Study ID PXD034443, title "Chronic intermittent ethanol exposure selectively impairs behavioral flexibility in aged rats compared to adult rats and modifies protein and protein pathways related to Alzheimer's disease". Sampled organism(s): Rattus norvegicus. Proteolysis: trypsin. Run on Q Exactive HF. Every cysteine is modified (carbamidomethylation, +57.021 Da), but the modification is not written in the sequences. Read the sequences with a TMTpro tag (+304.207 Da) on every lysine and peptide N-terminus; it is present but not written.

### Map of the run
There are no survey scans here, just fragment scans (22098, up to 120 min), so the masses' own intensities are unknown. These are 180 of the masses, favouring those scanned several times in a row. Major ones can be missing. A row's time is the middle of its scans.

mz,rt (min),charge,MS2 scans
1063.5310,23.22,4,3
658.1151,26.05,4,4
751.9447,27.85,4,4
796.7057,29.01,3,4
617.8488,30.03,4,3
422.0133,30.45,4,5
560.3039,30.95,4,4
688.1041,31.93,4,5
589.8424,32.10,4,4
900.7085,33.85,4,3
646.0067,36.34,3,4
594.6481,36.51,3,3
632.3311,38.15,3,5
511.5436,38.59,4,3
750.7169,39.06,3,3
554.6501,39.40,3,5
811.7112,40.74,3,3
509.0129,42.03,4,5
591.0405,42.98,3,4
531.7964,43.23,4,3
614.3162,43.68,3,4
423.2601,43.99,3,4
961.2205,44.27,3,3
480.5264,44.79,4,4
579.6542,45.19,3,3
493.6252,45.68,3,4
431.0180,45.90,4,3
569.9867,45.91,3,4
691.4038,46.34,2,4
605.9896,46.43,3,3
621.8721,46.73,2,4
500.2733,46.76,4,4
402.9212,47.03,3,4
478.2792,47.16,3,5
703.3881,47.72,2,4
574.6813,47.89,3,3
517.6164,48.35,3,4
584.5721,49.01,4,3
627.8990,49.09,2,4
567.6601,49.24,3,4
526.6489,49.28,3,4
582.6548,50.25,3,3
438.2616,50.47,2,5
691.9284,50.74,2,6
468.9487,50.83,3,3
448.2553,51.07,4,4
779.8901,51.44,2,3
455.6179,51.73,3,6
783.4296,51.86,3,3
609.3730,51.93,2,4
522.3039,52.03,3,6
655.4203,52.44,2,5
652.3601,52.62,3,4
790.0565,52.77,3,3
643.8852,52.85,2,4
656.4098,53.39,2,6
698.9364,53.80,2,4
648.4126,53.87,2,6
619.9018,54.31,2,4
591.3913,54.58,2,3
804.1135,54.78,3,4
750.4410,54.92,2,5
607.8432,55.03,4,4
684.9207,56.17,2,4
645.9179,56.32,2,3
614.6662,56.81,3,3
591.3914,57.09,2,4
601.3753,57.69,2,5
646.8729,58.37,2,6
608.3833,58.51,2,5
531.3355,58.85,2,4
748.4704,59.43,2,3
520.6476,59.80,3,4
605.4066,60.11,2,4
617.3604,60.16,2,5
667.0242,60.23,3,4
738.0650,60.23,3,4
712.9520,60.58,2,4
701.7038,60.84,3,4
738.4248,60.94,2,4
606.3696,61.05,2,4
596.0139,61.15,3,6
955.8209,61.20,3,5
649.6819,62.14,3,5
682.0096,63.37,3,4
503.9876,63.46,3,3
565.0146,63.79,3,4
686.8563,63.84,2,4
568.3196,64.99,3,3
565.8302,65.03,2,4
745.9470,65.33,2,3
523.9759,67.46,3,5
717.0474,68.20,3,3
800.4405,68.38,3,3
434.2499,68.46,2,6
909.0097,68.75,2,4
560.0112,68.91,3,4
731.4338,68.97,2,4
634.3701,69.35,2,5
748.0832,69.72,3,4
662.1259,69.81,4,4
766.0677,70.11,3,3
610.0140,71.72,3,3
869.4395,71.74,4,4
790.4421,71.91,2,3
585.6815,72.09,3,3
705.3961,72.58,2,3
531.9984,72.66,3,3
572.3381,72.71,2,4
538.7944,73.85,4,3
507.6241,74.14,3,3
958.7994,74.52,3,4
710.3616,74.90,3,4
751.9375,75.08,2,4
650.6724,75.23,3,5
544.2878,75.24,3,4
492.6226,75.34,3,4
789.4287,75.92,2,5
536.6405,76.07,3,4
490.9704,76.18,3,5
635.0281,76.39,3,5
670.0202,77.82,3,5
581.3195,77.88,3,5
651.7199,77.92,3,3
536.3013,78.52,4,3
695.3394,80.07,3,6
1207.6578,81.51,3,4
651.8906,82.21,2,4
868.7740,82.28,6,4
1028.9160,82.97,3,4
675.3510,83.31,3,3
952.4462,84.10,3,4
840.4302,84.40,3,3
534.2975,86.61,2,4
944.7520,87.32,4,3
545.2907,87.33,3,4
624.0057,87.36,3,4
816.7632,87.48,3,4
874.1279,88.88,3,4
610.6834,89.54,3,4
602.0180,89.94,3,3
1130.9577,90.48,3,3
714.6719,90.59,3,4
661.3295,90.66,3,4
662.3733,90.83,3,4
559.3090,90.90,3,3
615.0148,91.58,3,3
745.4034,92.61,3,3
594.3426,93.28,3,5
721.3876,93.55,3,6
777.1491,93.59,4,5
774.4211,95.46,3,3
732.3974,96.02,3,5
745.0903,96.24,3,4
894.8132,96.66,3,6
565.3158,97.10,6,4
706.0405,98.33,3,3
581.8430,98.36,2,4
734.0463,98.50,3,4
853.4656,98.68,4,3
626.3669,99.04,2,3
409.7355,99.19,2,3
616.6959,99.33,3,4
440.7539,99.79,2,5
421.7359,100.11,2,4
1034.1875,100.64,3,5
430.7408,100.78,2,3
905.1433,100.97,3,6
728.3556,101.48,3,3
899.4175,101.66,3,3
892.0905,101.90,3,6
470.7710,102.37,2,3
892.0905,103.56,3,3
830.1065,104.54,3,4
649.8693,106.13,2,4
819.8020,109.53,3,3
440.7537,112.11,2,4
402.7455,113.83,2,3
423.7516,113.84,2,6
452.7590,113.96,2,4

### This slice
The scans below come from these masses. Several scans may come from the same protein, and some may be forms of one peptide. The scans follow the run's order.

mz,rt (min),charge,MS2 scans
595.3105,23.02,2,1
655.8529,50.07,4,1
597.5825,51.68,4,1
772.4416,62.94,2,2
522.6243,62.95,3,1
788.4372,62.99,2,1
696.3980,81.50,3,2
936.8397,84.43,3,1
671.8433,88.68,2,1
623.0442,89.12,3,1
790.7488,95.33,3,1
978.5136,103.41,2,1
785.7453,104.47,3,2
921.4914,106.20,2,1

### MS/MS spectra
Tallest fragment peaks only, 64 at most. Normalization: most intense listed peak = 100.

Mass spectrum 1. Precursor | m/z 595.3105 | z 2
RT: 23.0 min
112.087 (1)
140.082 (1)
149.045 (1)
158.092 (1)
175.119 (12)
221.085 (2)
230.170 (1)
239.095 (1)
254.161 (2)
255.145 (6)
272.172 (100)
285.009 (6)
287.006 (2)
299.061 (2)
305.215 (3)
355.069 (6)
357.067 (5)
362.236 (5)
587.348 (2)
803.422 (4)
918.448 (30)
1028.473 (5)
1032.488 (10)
Top candidate: GPQTDDPR - 0.99
From: Protein kinase C gamma type (Prkcg, P63319)
What each peak is: 112.087 = immonium R-NH3, 158.092 = y1-NH3, 175.119 = y1, 254.161 = y2-H2O, 255.145 = y2-NH3, 272.172 = y2, 305.215 = cleaved tag, 362.236 = b1, 587.348 = b3, 803.422 = b5, 918.448 = b6

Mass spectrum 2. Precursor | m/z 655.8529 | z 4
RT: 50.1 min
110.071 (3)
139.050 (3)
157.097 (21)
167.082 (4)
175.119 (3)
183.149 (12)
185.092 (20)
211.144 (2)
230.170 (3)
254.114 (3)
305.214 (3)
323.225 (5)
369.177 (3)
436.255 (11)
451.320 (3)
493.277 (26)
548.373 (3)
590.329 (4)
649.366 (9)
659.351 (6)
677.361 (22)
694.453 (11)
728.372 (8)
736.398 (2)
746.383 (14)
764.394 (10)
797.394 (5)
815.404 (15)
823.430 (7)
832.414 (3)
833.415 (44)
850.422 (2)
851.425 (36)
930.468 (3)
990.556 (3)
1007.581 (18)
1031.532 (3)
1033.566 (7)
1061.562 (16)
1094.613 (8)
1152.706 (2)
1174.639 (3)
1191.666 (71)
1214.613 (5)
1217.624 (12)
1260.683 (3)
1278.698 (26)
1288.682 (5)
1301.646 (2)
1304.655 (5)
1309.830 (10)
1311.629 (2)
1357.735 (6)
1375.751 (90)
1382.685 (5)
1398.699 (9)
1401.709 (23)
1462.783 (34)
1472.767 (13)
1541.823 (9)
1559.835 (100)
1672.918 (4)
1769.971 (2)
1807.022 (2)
Top candidate: MGPSSSPIPSPSPSPTDSKR - 0.99
From: Protein kinase C gamma type (Prkcg, P63319)
What each peak is: 157.097 = int(PS-CO), 167.082 = int(PS-H2O), 175.119 = y1, 183.149 = int(PI-CO), 185.092 = int(PS), 211.144 = int(PI), 305.214 = cleaved tag, 369.177 = int(PSPS), 436.255 = b1, 493.277 = b2, 590.329 = b3, 649.366 = a4, 659.351 = b4-H2O, 677.361 = b4, 694.453 = y3, 736.398 = a5, 746.383 = b5-H2O, 764.394 = b5, 823.430 = a6, 833.415 = b6-H2O, 851.425 = b6, 930.468 = b7-H2O, 990.556 = y6-NH3, 1007.581 = y6, 1033.566 = a8, 1061.562 = b8, 1094.613 = y7, 1174.639 = y8-NH3, 1191.666 = y8, 1260.683 = y9-H2O, 1278.698 = y9, 1357.735 = y10-H2O, 1375.751 = y10, 1462.783 = y11, 1541.823 = y12-H2O, 1559.835 = y12, 1672.918 = y13, 1769.971 = y14

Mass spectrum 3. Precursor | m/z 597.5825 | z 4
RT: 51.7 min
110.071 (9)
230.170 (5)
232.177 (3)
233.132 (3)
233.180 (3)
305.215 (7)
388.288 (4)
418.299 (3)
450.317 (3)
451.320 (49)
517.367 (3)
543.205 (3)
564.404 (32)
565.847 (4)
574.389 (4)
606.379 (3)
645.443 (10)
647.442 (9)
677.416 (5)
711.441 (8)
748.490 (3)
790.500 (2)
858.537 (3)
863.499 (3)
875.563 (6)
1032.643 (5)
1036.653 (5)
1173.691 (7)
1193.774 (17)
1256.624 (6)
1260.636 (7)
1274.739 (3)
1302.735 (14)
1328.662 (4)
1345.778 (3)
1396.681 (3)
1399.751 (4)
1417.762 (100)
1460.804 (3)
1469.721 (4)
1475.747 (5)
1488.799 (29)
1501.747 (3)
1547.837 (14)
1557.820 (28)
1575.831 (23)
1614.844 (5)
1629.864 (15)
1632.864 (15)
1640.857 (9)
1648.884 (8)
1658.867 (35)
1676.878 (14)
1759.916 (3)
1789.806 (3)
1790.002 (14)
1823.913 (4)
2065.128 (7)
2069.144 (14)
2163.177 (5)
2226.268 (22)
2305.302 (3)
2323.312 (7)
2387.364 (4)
Top candidate: TSILRPGGSEDASTM[Oxidation]LK - 0.99
From: Thimet oligopeptidase (Thop1, P24155)
What each peak is: 305.215 = cleaved tag, 451.320 = y1, 543.205 = int(PGGSED), 564.404 = y2, 606.379 = b3, 647.442 = y3-CH4SO, 711.441 = y3, 748.490 = y4-CH4SO, 858.537 = b5-NH3, 875.563 = b5, 1173.691 = b9, 1274.739 = a10, 1302.735 = b10, 1399.751 = b11-H2O, 1417.762 = b11, 1460.804 = a12, 1488.799 = b12, 1547.837 = a13, 1557.820 = b13-H2O, 1575.831 = b13, 1648.884 = a14, 1658.867 = b14-H2O, 1676.878 = b14, 1759.916 = b15-CH4SO, 1823.913 = b15

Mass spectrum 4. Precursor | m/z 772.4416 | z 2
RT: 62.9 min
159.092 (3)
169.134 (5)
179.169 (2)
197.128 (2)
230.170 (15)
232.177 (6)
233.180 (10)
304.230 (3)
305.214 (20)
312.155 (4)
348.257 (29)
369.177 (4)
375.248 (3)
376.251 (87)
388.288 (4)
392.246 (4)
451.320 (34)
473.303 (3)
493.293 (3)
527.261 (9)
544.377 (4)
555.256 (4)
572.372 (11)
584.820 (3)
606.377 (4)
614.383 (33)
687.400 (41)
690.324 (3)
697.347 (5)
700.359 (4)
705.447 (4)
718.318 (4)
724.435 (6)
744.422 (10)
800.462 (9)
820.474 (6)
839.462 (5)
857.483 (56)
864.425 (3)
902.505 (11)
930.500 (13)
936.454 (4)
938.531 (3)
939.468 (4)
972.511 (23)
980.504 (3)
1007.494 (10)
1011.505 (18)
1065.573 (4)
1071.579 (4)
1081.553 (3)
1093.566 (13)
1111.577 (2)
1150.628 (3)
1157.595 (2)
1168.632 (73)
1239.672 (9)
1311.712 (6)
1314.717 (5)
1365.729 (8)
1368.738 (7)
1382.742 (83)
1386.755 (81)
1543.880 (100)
Top candidate: APVDGWYK - 0.99
From: Protein kinase C gamma type (Prkcg, P63319)
What each peak is: 159.092 = immonium W, 169.134 = int(PV-CO), 197.128 = int(PV), 305.214 = cleaved tag, 312.155 = int(PVD), 348.257 = a1, 369.177 = int(PVDG), 376.251 = b1, 451.320 = y1, 473.303 = b2, 544.377 = a3, 555.256 = int(PVDGW), 572.372 = b3, 584.820 = y7²⁺, 614.383 = y2, 687.400 = b4, 718.318 = int(PVDGWY), 744.422 = b5, 800.462 = y3, 857.483 = y4, 902.505 = a6, 930.500 = b6, 972.511 = y5, 1065.573 = a7, 1071.579 = y6, 1093.566 = b7, 1150.628 = y7-H2O, 1168.632 = y7, 1543.880 = parent
Likely co-fragmented peptide: STIVDCLK, charge 2, m/z 772.46; its peaks: 493.293 = b2, 606.377 = b3, 705.447 = b4, 724.435 = y3, 820.474 = b5, 839.462 = y4, 938.531 = y5, 980.504 = b6

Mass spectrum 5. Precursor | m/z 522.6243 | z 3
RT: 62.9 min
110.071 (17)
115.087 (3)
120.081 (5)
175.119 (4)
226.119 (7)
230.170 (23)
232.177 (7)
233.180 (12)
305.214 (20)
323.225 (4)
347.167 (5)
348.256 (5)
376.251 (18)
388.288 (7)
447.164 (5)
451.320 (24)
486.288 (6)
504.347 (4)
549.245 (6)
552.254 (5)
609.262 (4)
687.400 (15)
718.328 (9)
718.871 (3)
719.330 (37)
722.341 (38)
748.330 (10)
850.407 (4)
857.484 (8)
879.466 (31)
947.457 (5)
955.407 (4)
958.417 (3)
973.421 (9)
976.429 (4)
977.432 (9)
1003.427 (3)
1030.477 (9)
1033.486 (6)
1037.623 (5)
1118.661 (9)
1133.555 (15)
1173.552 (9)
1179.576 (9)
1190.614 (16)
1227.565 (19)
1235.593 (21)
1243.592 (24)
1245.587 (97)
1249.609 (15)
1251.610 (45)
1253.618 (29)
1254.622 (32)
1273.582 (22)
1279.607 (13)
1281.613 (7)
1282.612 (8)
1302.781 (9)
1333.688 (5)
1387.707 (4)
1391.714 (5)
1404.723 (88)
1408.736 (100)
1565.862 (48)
Top candidate: none found

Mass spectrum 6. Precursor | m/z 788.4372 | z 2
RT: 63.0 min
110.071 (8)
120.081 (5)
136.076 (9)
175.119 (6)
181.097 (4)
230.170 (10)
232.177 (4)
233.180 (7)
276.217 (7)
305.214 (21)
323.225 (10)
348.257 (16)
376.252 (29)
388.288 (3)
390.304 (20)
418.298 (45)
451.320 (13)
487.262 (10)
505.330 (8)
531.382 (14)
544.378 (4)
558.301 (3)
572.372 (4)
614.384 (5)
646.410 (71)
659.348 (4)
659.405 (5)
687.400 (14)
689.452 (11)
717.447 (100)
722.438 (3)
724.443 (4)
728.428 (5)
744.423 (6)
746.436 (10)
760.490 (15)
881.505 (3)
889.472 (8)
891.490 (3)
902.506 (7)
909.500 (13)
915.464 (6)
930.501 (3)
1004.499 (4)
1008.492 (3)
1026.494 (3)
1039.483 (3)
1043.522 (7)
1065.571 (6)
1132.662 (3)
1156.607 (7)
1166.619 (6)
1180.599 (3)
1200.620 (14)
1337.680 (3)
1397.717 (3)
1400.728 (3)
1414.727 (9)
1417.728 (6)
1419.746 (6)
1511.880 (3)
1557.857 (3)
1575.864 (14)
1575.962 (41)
Compared with scan 4, this peptide measures about 31.99 Da heavier. Recurring here: that scan's b1, b3, b4, b5, y1 and y2. Shifted by that mass: scan 4's y4 to 889.472, y5 to 1004.499, y7 to 1200.620.
Top candidate: APVDGW[Dioxidation]YK - 0.90
From: Protein kinase C gamma type (Prkcg, P63319)
What each peak is: 136.076 = immonium Y, 305.214 = cleaved tag, 348.257 = a1, 376.252 = b1, 451.320 = y1, 544.378 = a3, 572.372 = b3, 614.384 = y2, 659.405 = a4, 687.400 = b4, 744.423 = b5, 889.472 = y4, 1004.499 = y5, 1200.620 = y7, 1575.864 = parent

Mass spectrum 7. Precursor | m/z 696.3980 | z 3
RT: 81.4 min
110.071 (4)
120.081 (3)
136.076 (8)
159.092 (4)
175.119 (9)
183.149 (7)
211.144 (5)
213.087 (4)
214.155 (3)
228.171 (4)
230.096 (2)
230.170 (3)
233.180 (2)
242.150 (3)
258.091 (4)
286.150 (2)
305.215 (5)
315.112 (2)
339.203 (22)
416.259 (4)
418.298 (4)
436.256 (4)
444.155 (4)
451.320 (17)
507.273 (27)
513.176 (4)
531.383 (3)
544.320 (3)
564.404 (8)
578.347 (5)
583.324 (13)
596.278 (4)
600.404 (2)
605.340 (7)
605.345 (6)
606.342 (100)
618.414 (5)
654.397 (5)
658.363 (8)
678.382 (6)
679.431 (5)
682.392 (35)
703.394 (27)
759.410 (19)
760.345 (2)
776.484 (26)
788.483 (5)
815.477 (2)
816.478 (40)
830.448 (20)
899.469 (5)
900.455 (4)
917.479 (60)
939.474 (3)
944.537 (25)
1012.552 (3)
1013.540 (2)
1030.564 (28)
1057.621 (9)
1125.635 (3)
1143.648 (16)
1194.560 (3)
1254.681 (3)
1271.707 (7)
Top candidate: SDVPIQLLSATNQIQR - 0.99
From: Rho/Rac guanine nucleotide exchange factor 18 (Arhgef18, A0A8I5ZLL3)
What each peak is: 175.119 = y1, 183.149 = int(PI-CO), 211.144 = int(PI), 214.155 = int(IQ-CO), 242.150 = int(IQ), 286.150 = y2-NH3, 305.215 = cleaved tag, 339.203 = int(PIQ), 416.259 = y3, 507.273 = b2, 544.320 = y4, 578.347 = a3, 606.342 = b3, 658.363 = y5, 703.394 = b4, 759.410 = y6, 788.483 = a5, 816.478 = b5, 830.448 = y7, 899.469 = y8-H2O, 900.455 = y8-NH3, 917.479 = y8, 944.537 = b6, 1012.552 = y9-H2O, 1013.540 = y9-NH3, 1030.564 = y9, 1057.621 = b7, 1125.635 = y10-H2O, 1143.648 = y10, 1254.681 = y11-NH3, 1271.707 = y11

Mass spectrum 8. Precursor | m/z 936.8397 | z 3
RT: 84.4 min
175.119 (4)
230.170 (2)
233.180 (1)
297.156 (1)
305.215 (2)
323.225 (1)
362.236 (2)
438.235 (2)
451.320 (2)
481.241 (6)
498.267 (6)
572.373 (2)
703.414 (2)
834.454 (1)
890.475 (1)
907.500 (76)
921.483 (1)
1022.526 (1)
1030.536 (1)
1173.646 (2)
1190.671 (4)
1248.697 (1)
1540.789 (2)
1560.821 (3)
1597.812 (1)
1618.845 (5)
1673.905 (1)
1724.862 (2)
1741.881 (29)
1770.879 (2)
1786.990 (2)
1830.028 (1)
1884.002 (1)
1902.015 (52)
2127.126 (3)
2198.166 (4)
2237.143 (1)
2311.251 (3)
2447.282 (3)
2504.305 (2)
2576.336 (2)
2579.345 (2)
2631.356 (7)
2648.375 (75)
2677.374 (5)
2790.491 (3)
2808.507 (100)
Top candidate: GPIMMSLRPGSELLDPQALPPER - 0.99
From: Coronin (Coro2a, A0A0G2QC56)
What each peak is: 175.119 = y1, 297.156 = int(PQA), 305.215 = cleaved tag, 362.236 = b1, 481.241 = y4-NH3, 498.267 = y4, 572.373 = b3, 703.414 = b4, 834.454 = b5, 890.475 = y8-NH3, 907.500 = y8, 921.483 = b6, 1022.526 = y9, 1173.646 = b8-NH3, 1190.671 = b8, 1248.697 = y11, 1560.821 = b12, 1618.845 = y15, 1673.905 = b13, 1786.990 = b14, 1884.002 = b15-H2O, 1902.015 = b15, 2127.126 = b17, 2198.166 = b18, 2237.143 = y20, 2311.251 = b19, 2447.282 = y22, 2808.507 = parent

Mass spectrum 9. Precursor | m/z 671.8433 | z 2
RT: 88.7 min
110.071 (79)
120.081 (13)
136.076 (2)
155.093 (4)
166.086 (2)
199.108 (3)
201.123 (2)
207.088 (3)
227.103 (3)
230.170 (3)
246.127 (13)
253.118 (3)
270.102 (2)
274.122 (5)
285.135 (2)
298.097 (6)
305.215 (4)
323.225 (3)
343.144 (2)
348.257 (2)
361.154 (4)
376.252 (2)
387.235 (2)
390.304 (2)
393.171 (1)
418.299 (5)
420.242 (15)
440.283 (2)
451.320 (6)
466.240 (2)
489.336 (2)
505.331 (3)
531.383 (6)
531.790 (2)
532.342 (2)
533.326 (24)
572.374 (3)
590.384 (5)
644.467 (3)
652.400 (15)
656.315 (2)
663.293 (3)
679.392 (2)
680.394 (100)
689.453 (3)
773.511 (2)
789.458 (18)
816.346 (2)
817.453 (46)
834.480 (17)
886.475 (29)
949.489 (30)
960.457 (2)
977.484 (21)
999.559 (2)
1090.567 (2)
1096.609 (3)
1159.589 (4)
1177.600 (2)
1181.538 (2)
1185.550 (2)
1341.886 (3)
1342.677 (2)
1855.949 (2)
Top candidate: DLFHCLSF - 0.99
From: Murinoglobulin-1 (Mug1, Q03626)
What each peak is: 110.071 = immonium H, 120.081 = immonium F, 166.086 = y1, 201.123 = int(LS), 246.127 = int(CL-CO), 253.118 = y2, 270.102 = int(HC-CO), 274.122 = int(CL), 285.135 = int(FH), 298.097 = int(HC), 305.215 = cleaved tag, 343.144 = int(CLS-H2O), 361.154 = int(CLS), 420.242 = b1, 505.331 = a2, 533.326 = b2, 652.400 = a3, 663.293 = y5, 680.394 = b3, 789.458 = a4, 817.453 = b4, 949.489 = a5, 977.484 = b5, 1090.567 = b6, 1159.589 = b7-H2O, 1177.600 = b7, 1342.677 = parent

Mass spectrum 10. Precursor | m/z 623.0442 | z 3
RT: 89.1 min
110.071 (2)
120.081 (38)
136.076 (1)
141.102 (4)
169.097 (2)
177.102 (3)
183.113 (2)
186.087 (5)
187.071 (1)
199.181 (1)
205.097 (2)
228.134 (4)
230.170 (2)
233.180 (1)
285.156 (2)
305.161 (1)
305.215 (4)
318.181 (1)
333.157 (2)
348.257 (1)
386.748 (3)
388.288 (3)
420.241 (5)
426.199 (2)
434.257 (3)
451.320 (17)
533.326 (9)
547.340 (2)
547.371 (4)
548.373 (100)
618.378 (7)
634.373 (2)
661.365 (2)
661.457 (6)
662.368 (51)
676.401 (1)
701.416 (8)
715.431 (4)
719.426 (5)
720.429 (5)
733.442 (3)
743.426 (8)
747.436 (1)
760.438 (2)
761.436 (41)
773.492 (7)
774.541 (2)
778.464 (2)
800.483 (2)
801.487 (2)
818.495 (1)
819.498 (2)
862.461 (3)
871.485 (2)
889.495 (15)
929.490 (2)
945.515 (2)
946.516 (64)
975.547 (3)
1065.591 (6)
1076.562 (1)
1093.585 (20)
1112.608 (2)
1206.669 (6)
Top candidate: DIEVQGFLIPK - 0.99
From: Cytochrome P450 2D3 (Cyp2d3, P12938) (or a close relative)
What each peak is: 120.081 = immonium F, 177.102 = int(GF-CO), 186.087 = int(QG), 205.097 = int(GF), 228.134 = int(VQ), 285.156 = int(VQG), 305.215 = cleaved tag, 318.181 = int(GFL), 333.157 = int(QGF), 420.241 = b1, 451.320 = y1, 533.326 = b2, 548.373 = y2, 634.373 = a3, 661.457 = y3, 662.368 = b3, 733.442 = a4, 743.426 = b4-H2O, 761.436 = b4, 774.541 = y4, 871.485 = b5-H2O, 889.495 = b5, 929.490 = b6-NH3, 946.516 = b6, 1065.591 = a7, 1076.562 = b7-NH3, 1093.585 = b7, 1206.669 = b8

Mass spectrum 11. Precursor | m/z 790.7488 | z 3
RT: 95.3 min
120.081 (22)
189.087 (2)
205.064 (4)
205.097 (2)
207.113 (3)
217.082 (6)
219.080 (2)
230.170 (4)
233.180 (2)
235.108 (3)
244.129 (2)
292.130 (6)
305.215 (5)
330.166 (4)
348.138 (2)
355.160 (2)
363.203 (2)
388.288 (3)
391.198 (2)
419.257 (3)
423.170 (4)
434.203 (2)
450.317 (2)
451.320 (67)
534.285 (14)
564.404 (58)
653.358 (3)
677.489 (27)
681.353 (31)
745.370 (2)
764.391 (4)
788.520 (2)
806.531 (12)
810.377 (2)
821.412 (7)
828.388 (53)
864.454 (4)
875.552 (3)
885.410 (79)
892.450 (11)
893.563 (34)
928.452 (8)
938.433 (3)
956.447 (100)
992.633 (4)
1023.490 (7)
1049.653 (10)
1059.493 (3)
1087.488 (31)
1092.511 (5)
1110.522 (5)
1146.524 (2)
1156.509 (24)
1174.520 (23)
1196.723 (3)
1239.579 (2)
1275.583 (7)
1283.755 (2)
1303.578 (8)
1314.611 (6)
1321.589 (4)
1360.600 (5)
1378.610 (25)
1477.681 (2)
Top candidate: NDFM[Oxidation]GAMSFGVSELLK - 0.99
From: Protein kinase C gamma type (Prkcg, P63319)
What each peak is: 120.081 = immonium F, 189.087 = int(SE-CO), 205.064 = int(M[Oxidation]G), 205.097 = int(FG), 207.113 = int(SF-CO), 217.082 = int(SE), 219.080 = int(MS), 235.108 = int(SF), 244.129 = int(GVS), 292.130 = int(SFG), 305.215 = cleaved tag, 330.166 = int(SEL), 391.198 = int(SFGV), 419.257 = b1, 423.170 = int(FM[Oxidation]GA), 451.320 = y1, 534.285 = b2, 564.404 = y2, 653.358 = a3, 677.489 = y3, 681.353 = b3, 764.391 = b4-CH4SO, 788.520 = y4-H2O, 806.531 = y4, 810.377 = b4-H2O, 821.412 = b5-CH4SO, 828.388 = b4, 875.552 = y5-H2O, 885.410 = b5, 892.450 = b6-CH4SO, 893.563 = y5, 928.452 = a6, 938.433 = b6-H2O, 956.447 = b6, 992.633 = y6, 1023.490 = b7-CH4SO, 1049.653 = y7, 1059.493 = a7, 1087.488 = b7, 1110.522 = b8-CH4SO, 1146.524 = a8, 1156.509 = b8-H2O, 1174.520 = b8, 1196.723 = y8, 1283.755 = y9, 1303.578 = b9-H2O, 1314.611 = b10-CH4SO, 1321.589 = b9, 1360.600 = b10-H2O, 1378.610 = b10, 1477.681 = b11

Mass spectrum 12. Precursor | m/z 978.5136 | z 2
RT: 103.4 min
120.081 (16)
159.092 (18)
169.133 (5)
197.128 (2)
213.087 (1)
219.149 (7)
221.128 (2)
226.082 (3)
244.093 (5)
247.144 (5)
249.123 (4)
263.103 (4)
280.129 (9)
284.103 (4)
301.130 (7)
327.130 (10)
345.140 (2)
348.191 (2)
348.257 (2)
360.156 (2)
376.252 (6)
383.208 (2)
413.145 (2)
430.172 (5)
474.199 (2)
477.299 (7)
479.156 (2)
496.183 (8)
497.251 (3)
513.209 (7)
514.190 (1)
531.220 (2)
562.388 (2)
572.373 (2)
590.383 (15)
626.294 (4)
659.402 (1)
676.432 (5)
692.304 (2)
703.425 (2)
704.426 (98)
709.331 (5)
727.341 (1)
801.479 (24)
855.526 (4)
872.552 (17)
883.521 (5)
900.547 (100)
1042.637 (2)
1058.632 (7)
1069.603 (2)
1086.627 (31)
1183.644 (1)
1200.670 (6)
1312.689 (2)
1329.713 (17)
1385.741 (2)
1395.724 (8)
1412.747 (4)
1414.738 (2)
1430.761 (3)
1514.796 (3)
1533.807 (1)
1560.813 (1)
Top candidate: ATLNPVWNETFVFN - 0.99
From: Protein kinase C gamma type (Prkcg, P63319)
What each peak is: 120.081 = immonium F, 159.092 = immonium W, 169.133 = int(PV-CO), 197.128 = int(PV), 219.149 = int(FV-CO), 221.128 = int(TF-CO), 226.082 = int(NE-H2O), 244.093 = int(NE), 247.144 = int(FV), 249.123 = int(TF), 263.103 = y2-NH3, 280.129 = y2, 301.130 = int(WN), 327.130 = int(NET-H2O), 345.140 = int(NET), 348.191 = int(TFV), 348.257 = a1, 376.252 = b1, 383.208 = int(PVW), 430.172 = int(WNE), 477.299 = b2, 497.251 = int(NPVW), 531.220 = int(WNET), 562.388 = a3, 572.373 = b3-H2O, 590.383 = b3, 626.294 = int(PVWNE), 676.432 = a4, 704.426 = b4, 727.341 = int(PVWNET), 801.479 = b5, 872.552 = a6, 883.521 = b6-NH3, 900.547 = b6, 1058.632 = a7, 1069.603 = b7-NH3, 1086.627 = b7, 1183.644 = b8-NH3, 1200.670 = b8, 1312.689 = b9-NH3, 1329.713 = b9, 1412.747 = b10-H2O, 1430.761 = b10, 1560.813 = b11-NH3

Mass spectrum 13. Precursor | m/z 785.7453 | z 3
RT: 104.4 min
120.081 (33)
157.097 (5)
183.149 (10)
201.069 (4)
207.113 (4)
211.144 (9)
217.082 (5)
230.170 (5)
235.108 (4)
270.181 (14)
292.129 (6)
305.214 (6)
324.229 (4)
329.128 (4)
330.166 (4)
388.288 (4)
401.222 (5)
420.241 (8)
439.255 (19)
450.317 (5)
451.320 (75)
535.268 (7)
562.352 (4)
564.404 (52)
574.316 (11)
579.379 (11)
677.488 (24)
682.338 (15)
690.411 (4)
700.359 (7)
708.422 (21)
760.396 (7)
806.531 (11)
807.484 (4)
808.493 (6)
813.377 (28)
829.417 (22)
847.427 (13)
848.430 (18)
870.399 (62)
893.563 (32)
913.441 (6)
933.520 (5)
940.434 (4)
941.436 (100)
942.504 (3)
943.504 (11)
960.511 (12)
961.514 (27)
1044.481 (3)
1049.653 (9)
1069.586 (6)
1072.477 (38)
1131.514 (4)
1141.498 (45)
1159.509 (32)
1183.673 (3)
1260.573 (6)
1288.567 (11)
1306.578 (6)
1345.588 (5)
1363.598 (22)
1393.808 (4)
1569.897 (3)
Against scan 11, this peptide measures about 15.01 Da lighter. Shared peaks include that scan's y1, y2, y3, y4, y5 and y7. Moved by the same mass: scan 11's b4 to 813.377, b5 to 870.399, b6 to 941.436, b7 to 1072.477, b8 to 1159.509.
Top candidate: N[Deamidated]DFMGAMSFGVSELLK - 0.99
From: Protein kinase C gamma type (Prkcg, P63319)
What each peak is: 120.081 = immonium F, 157.097 = int(GV), 207.113 = int(SF-CO), 217.082 = int(SE), 235.108 = int(SF), 292.129 = int(SFG), 305.214 = cleaved tag, 330.166 = int(SEL), 420.241 = b1, 451.320 = y1, 535.268 = b2, 564.404 = y2, 677.488 = y3, 682.338 = b3, 806.531 = y4, 813.377 = b4, 870.399 = b5, 893.563 = y5, 913.441 = a6, 941.436 = b6, 1044.481 = a7, 1049.653 = y7, 1072.477 = b7, 1131.514 = a8, 1141.498 = b8-H2O, 1159.509 = b8, 1288.567 = b9-H2O, 1306.578 = b9, 1345.588 = b10-H2O, 1363.598 = b10

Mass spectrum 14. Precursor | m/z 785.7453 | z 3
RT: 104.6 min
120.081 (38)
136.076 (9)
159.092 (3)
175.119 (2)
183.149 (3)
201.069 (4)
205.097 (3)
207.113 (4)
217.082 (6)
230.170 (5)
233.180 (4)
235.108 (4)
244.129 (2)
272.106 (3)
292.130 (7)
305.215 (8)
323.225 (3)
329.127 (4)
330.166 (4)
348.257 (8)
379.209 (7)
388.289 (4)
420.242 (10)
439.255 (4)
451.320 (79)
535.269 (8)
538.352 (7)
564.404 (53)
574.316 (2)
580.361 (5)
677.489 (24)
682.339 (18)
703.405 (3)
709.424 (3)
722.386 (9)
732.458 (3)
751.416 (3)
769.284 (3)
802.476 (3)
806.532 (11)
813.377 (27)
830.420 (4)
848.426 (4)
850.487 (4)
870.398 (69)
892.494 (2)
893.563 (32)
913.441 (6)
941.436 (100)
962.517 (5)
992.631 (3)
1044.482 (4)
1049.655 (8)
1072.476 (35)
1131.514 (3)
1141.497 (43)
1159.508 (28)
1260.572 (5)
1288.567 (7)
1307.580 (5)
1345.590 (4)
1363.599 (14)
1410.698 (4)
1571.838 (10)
Same precursor as scan 13 and at about the same time. Recurring here: scan 13's b8, b10, y1, y2, y3, y4, y5 and y7.
Top candidate: N[Deamidated]DFMGAMSFGVSELLK - 0.99
From: Protein kinase C gamma type (Prkcg, P63319)
What each peak is: 120.081 = immonium F, 205.097 = int(FG), 207.113 = int(SF-CO), 217.082 = int(SE), 235.108 = int(SF), 244.129 = int(GVS), 292.130 = int(SFG), 305.215 = cleaved tag, 330.166 = int(SEL), 420.242 = b1, 451.320 = y1, 535.269 = b2, 564.404 = y2, 677.489 = y3, 682.339 = b3, 806.532 = y4, 813.377 = b4, 870.398 = b5, 893.563 = y5, 913.441 = a6, 941.436 = b6, 992.631 = y6, 1044.482 = a7, 1049.655 = y7, 1072.476 = b7, 1131.514 = a8, 1141.497 = b8-H2O, 1159.508 = b8, 1288.567 = b9-H2O, 1345.590 = b10-H2O, 1363.599 = b10

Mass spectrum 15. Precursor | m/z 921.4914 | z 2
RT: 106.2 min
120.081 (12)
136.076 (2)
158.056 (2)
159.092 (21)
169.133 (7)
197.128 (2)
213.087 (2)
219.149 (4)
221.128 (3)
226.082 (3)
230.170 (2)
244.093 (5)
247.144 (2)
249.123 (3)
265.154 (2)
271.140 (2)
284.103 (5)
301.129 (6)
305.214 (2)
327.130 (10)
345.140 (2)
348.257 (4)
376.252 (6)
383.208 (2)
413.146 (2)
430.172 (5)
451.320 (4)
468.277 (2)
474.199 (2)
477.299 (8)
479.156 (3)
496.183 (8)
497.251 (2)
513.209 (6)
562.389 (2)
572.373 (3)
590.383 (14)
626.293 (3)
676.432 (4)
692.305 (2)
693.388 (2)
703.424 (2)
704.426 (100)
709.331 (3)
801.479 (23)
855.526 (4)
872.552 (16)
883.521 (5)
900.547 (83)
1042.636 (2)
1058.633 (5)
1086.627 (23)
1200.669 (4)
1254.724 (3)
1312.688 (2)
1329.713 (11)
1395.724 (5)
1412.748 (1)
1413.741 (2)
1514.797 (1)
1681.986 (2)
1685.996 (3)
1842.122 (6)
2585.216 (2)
Relative to scan 12, this peptide measures about 114.04 Da lighter. Recurring here: scan 12's b2, b3, b4, b5, b6, b7, b8 and b9.
Top candidate: ATLNPVWNETFVF - 0.99
From: Protein kinase C gamma type (Prkcg, P63319)
What each peak is: 120.081 = immonium F, 159.092 = immonium W, 169.133 = int(PV-CO), 197.128 = int(PV), 221.128 = int(TF-CO), 226.082 = int(NE-H2O), 244.093 = int(NE), 247.144 = y2-H2O, 249.123 = int(TF), 265.154 = y2, 301.129 = int(WN), 305.214 = cleaved tag, 327.130 = int(NET-H2O), 345.140 = int(NET), 348.257 = a1, 376.252 = b1, 383.208 = int(PVW), 430.172 = int(WNE), 477.299 = b2, 497.251 = int(NPVW), 562.389 = a3, 572.373 = b3-H2O, 590.383 = b3, 626.293 = int(PVWNE), 676.432 = a4, 704.426 = b4, 801.479 = b5, 872.552 = a6, 883.521 = b6-NH3, 900.547 = b6, 1058.633 = a7, 1086.627 = b7, 1200.669 = b8, 1312.688 = b9-NH3, 1329.713 = b9, 1412.748 = b10-H2O, 1413.741 = b10-NH3

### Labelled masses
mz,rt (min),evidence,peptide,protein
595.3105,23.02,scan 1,GPQTDDPR,Prkcg
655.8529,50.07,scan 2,MGPSSSPIPSPSPSPTDSKR,Prkcg
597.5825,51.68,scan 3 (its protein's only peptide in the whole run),TSILRPGGSEDASTM[Oxidation]LK,Thop1 (rests on one peptide)
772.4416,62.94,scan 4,APVDGWYK,Prkcg
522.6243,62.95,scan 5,not assigned,-
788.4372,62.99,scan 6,APVDGW[Dioxidation]YK,Prkcg
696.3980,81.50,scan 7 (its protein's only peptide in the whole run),SDVPIQLLSATNQIQR,Arhgef18 (rests on one peptide)
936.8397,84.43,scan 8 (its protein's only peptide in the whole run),GPIMMSLRPGSELLDPQALPPER,Coro2a (rests on one peptide)
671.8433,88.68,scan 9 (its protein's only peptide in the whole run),DLFHCLSF,Mug1 (rests on one peptide)
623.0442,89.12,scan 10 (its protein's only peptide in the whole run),DIEVQGFLIPK,Cyp2d3 (or a close relative) (rests on one peptide)
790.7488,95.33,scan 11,NDFM[Oxidation]GAMSFGVSELLK,Prkcg
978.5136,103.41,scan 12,ATLNPVWNETFVFN,Prkcg
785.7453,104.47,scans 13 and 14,N[Deamidated]DFMGAMSFGVSELLK,Prkcg
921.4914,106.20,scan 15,ATLNPVWNETFVF,Prkcg

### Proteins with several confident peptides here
- Scans 1, 2, 4, 6, 11, 12, 13, 14 and 15: 6 peptides of Protein kinase C gamma type (Prkcg, P63319). These scans cover residues 91-98, 217-230, 253-276 and 317-336 of its 697 residues.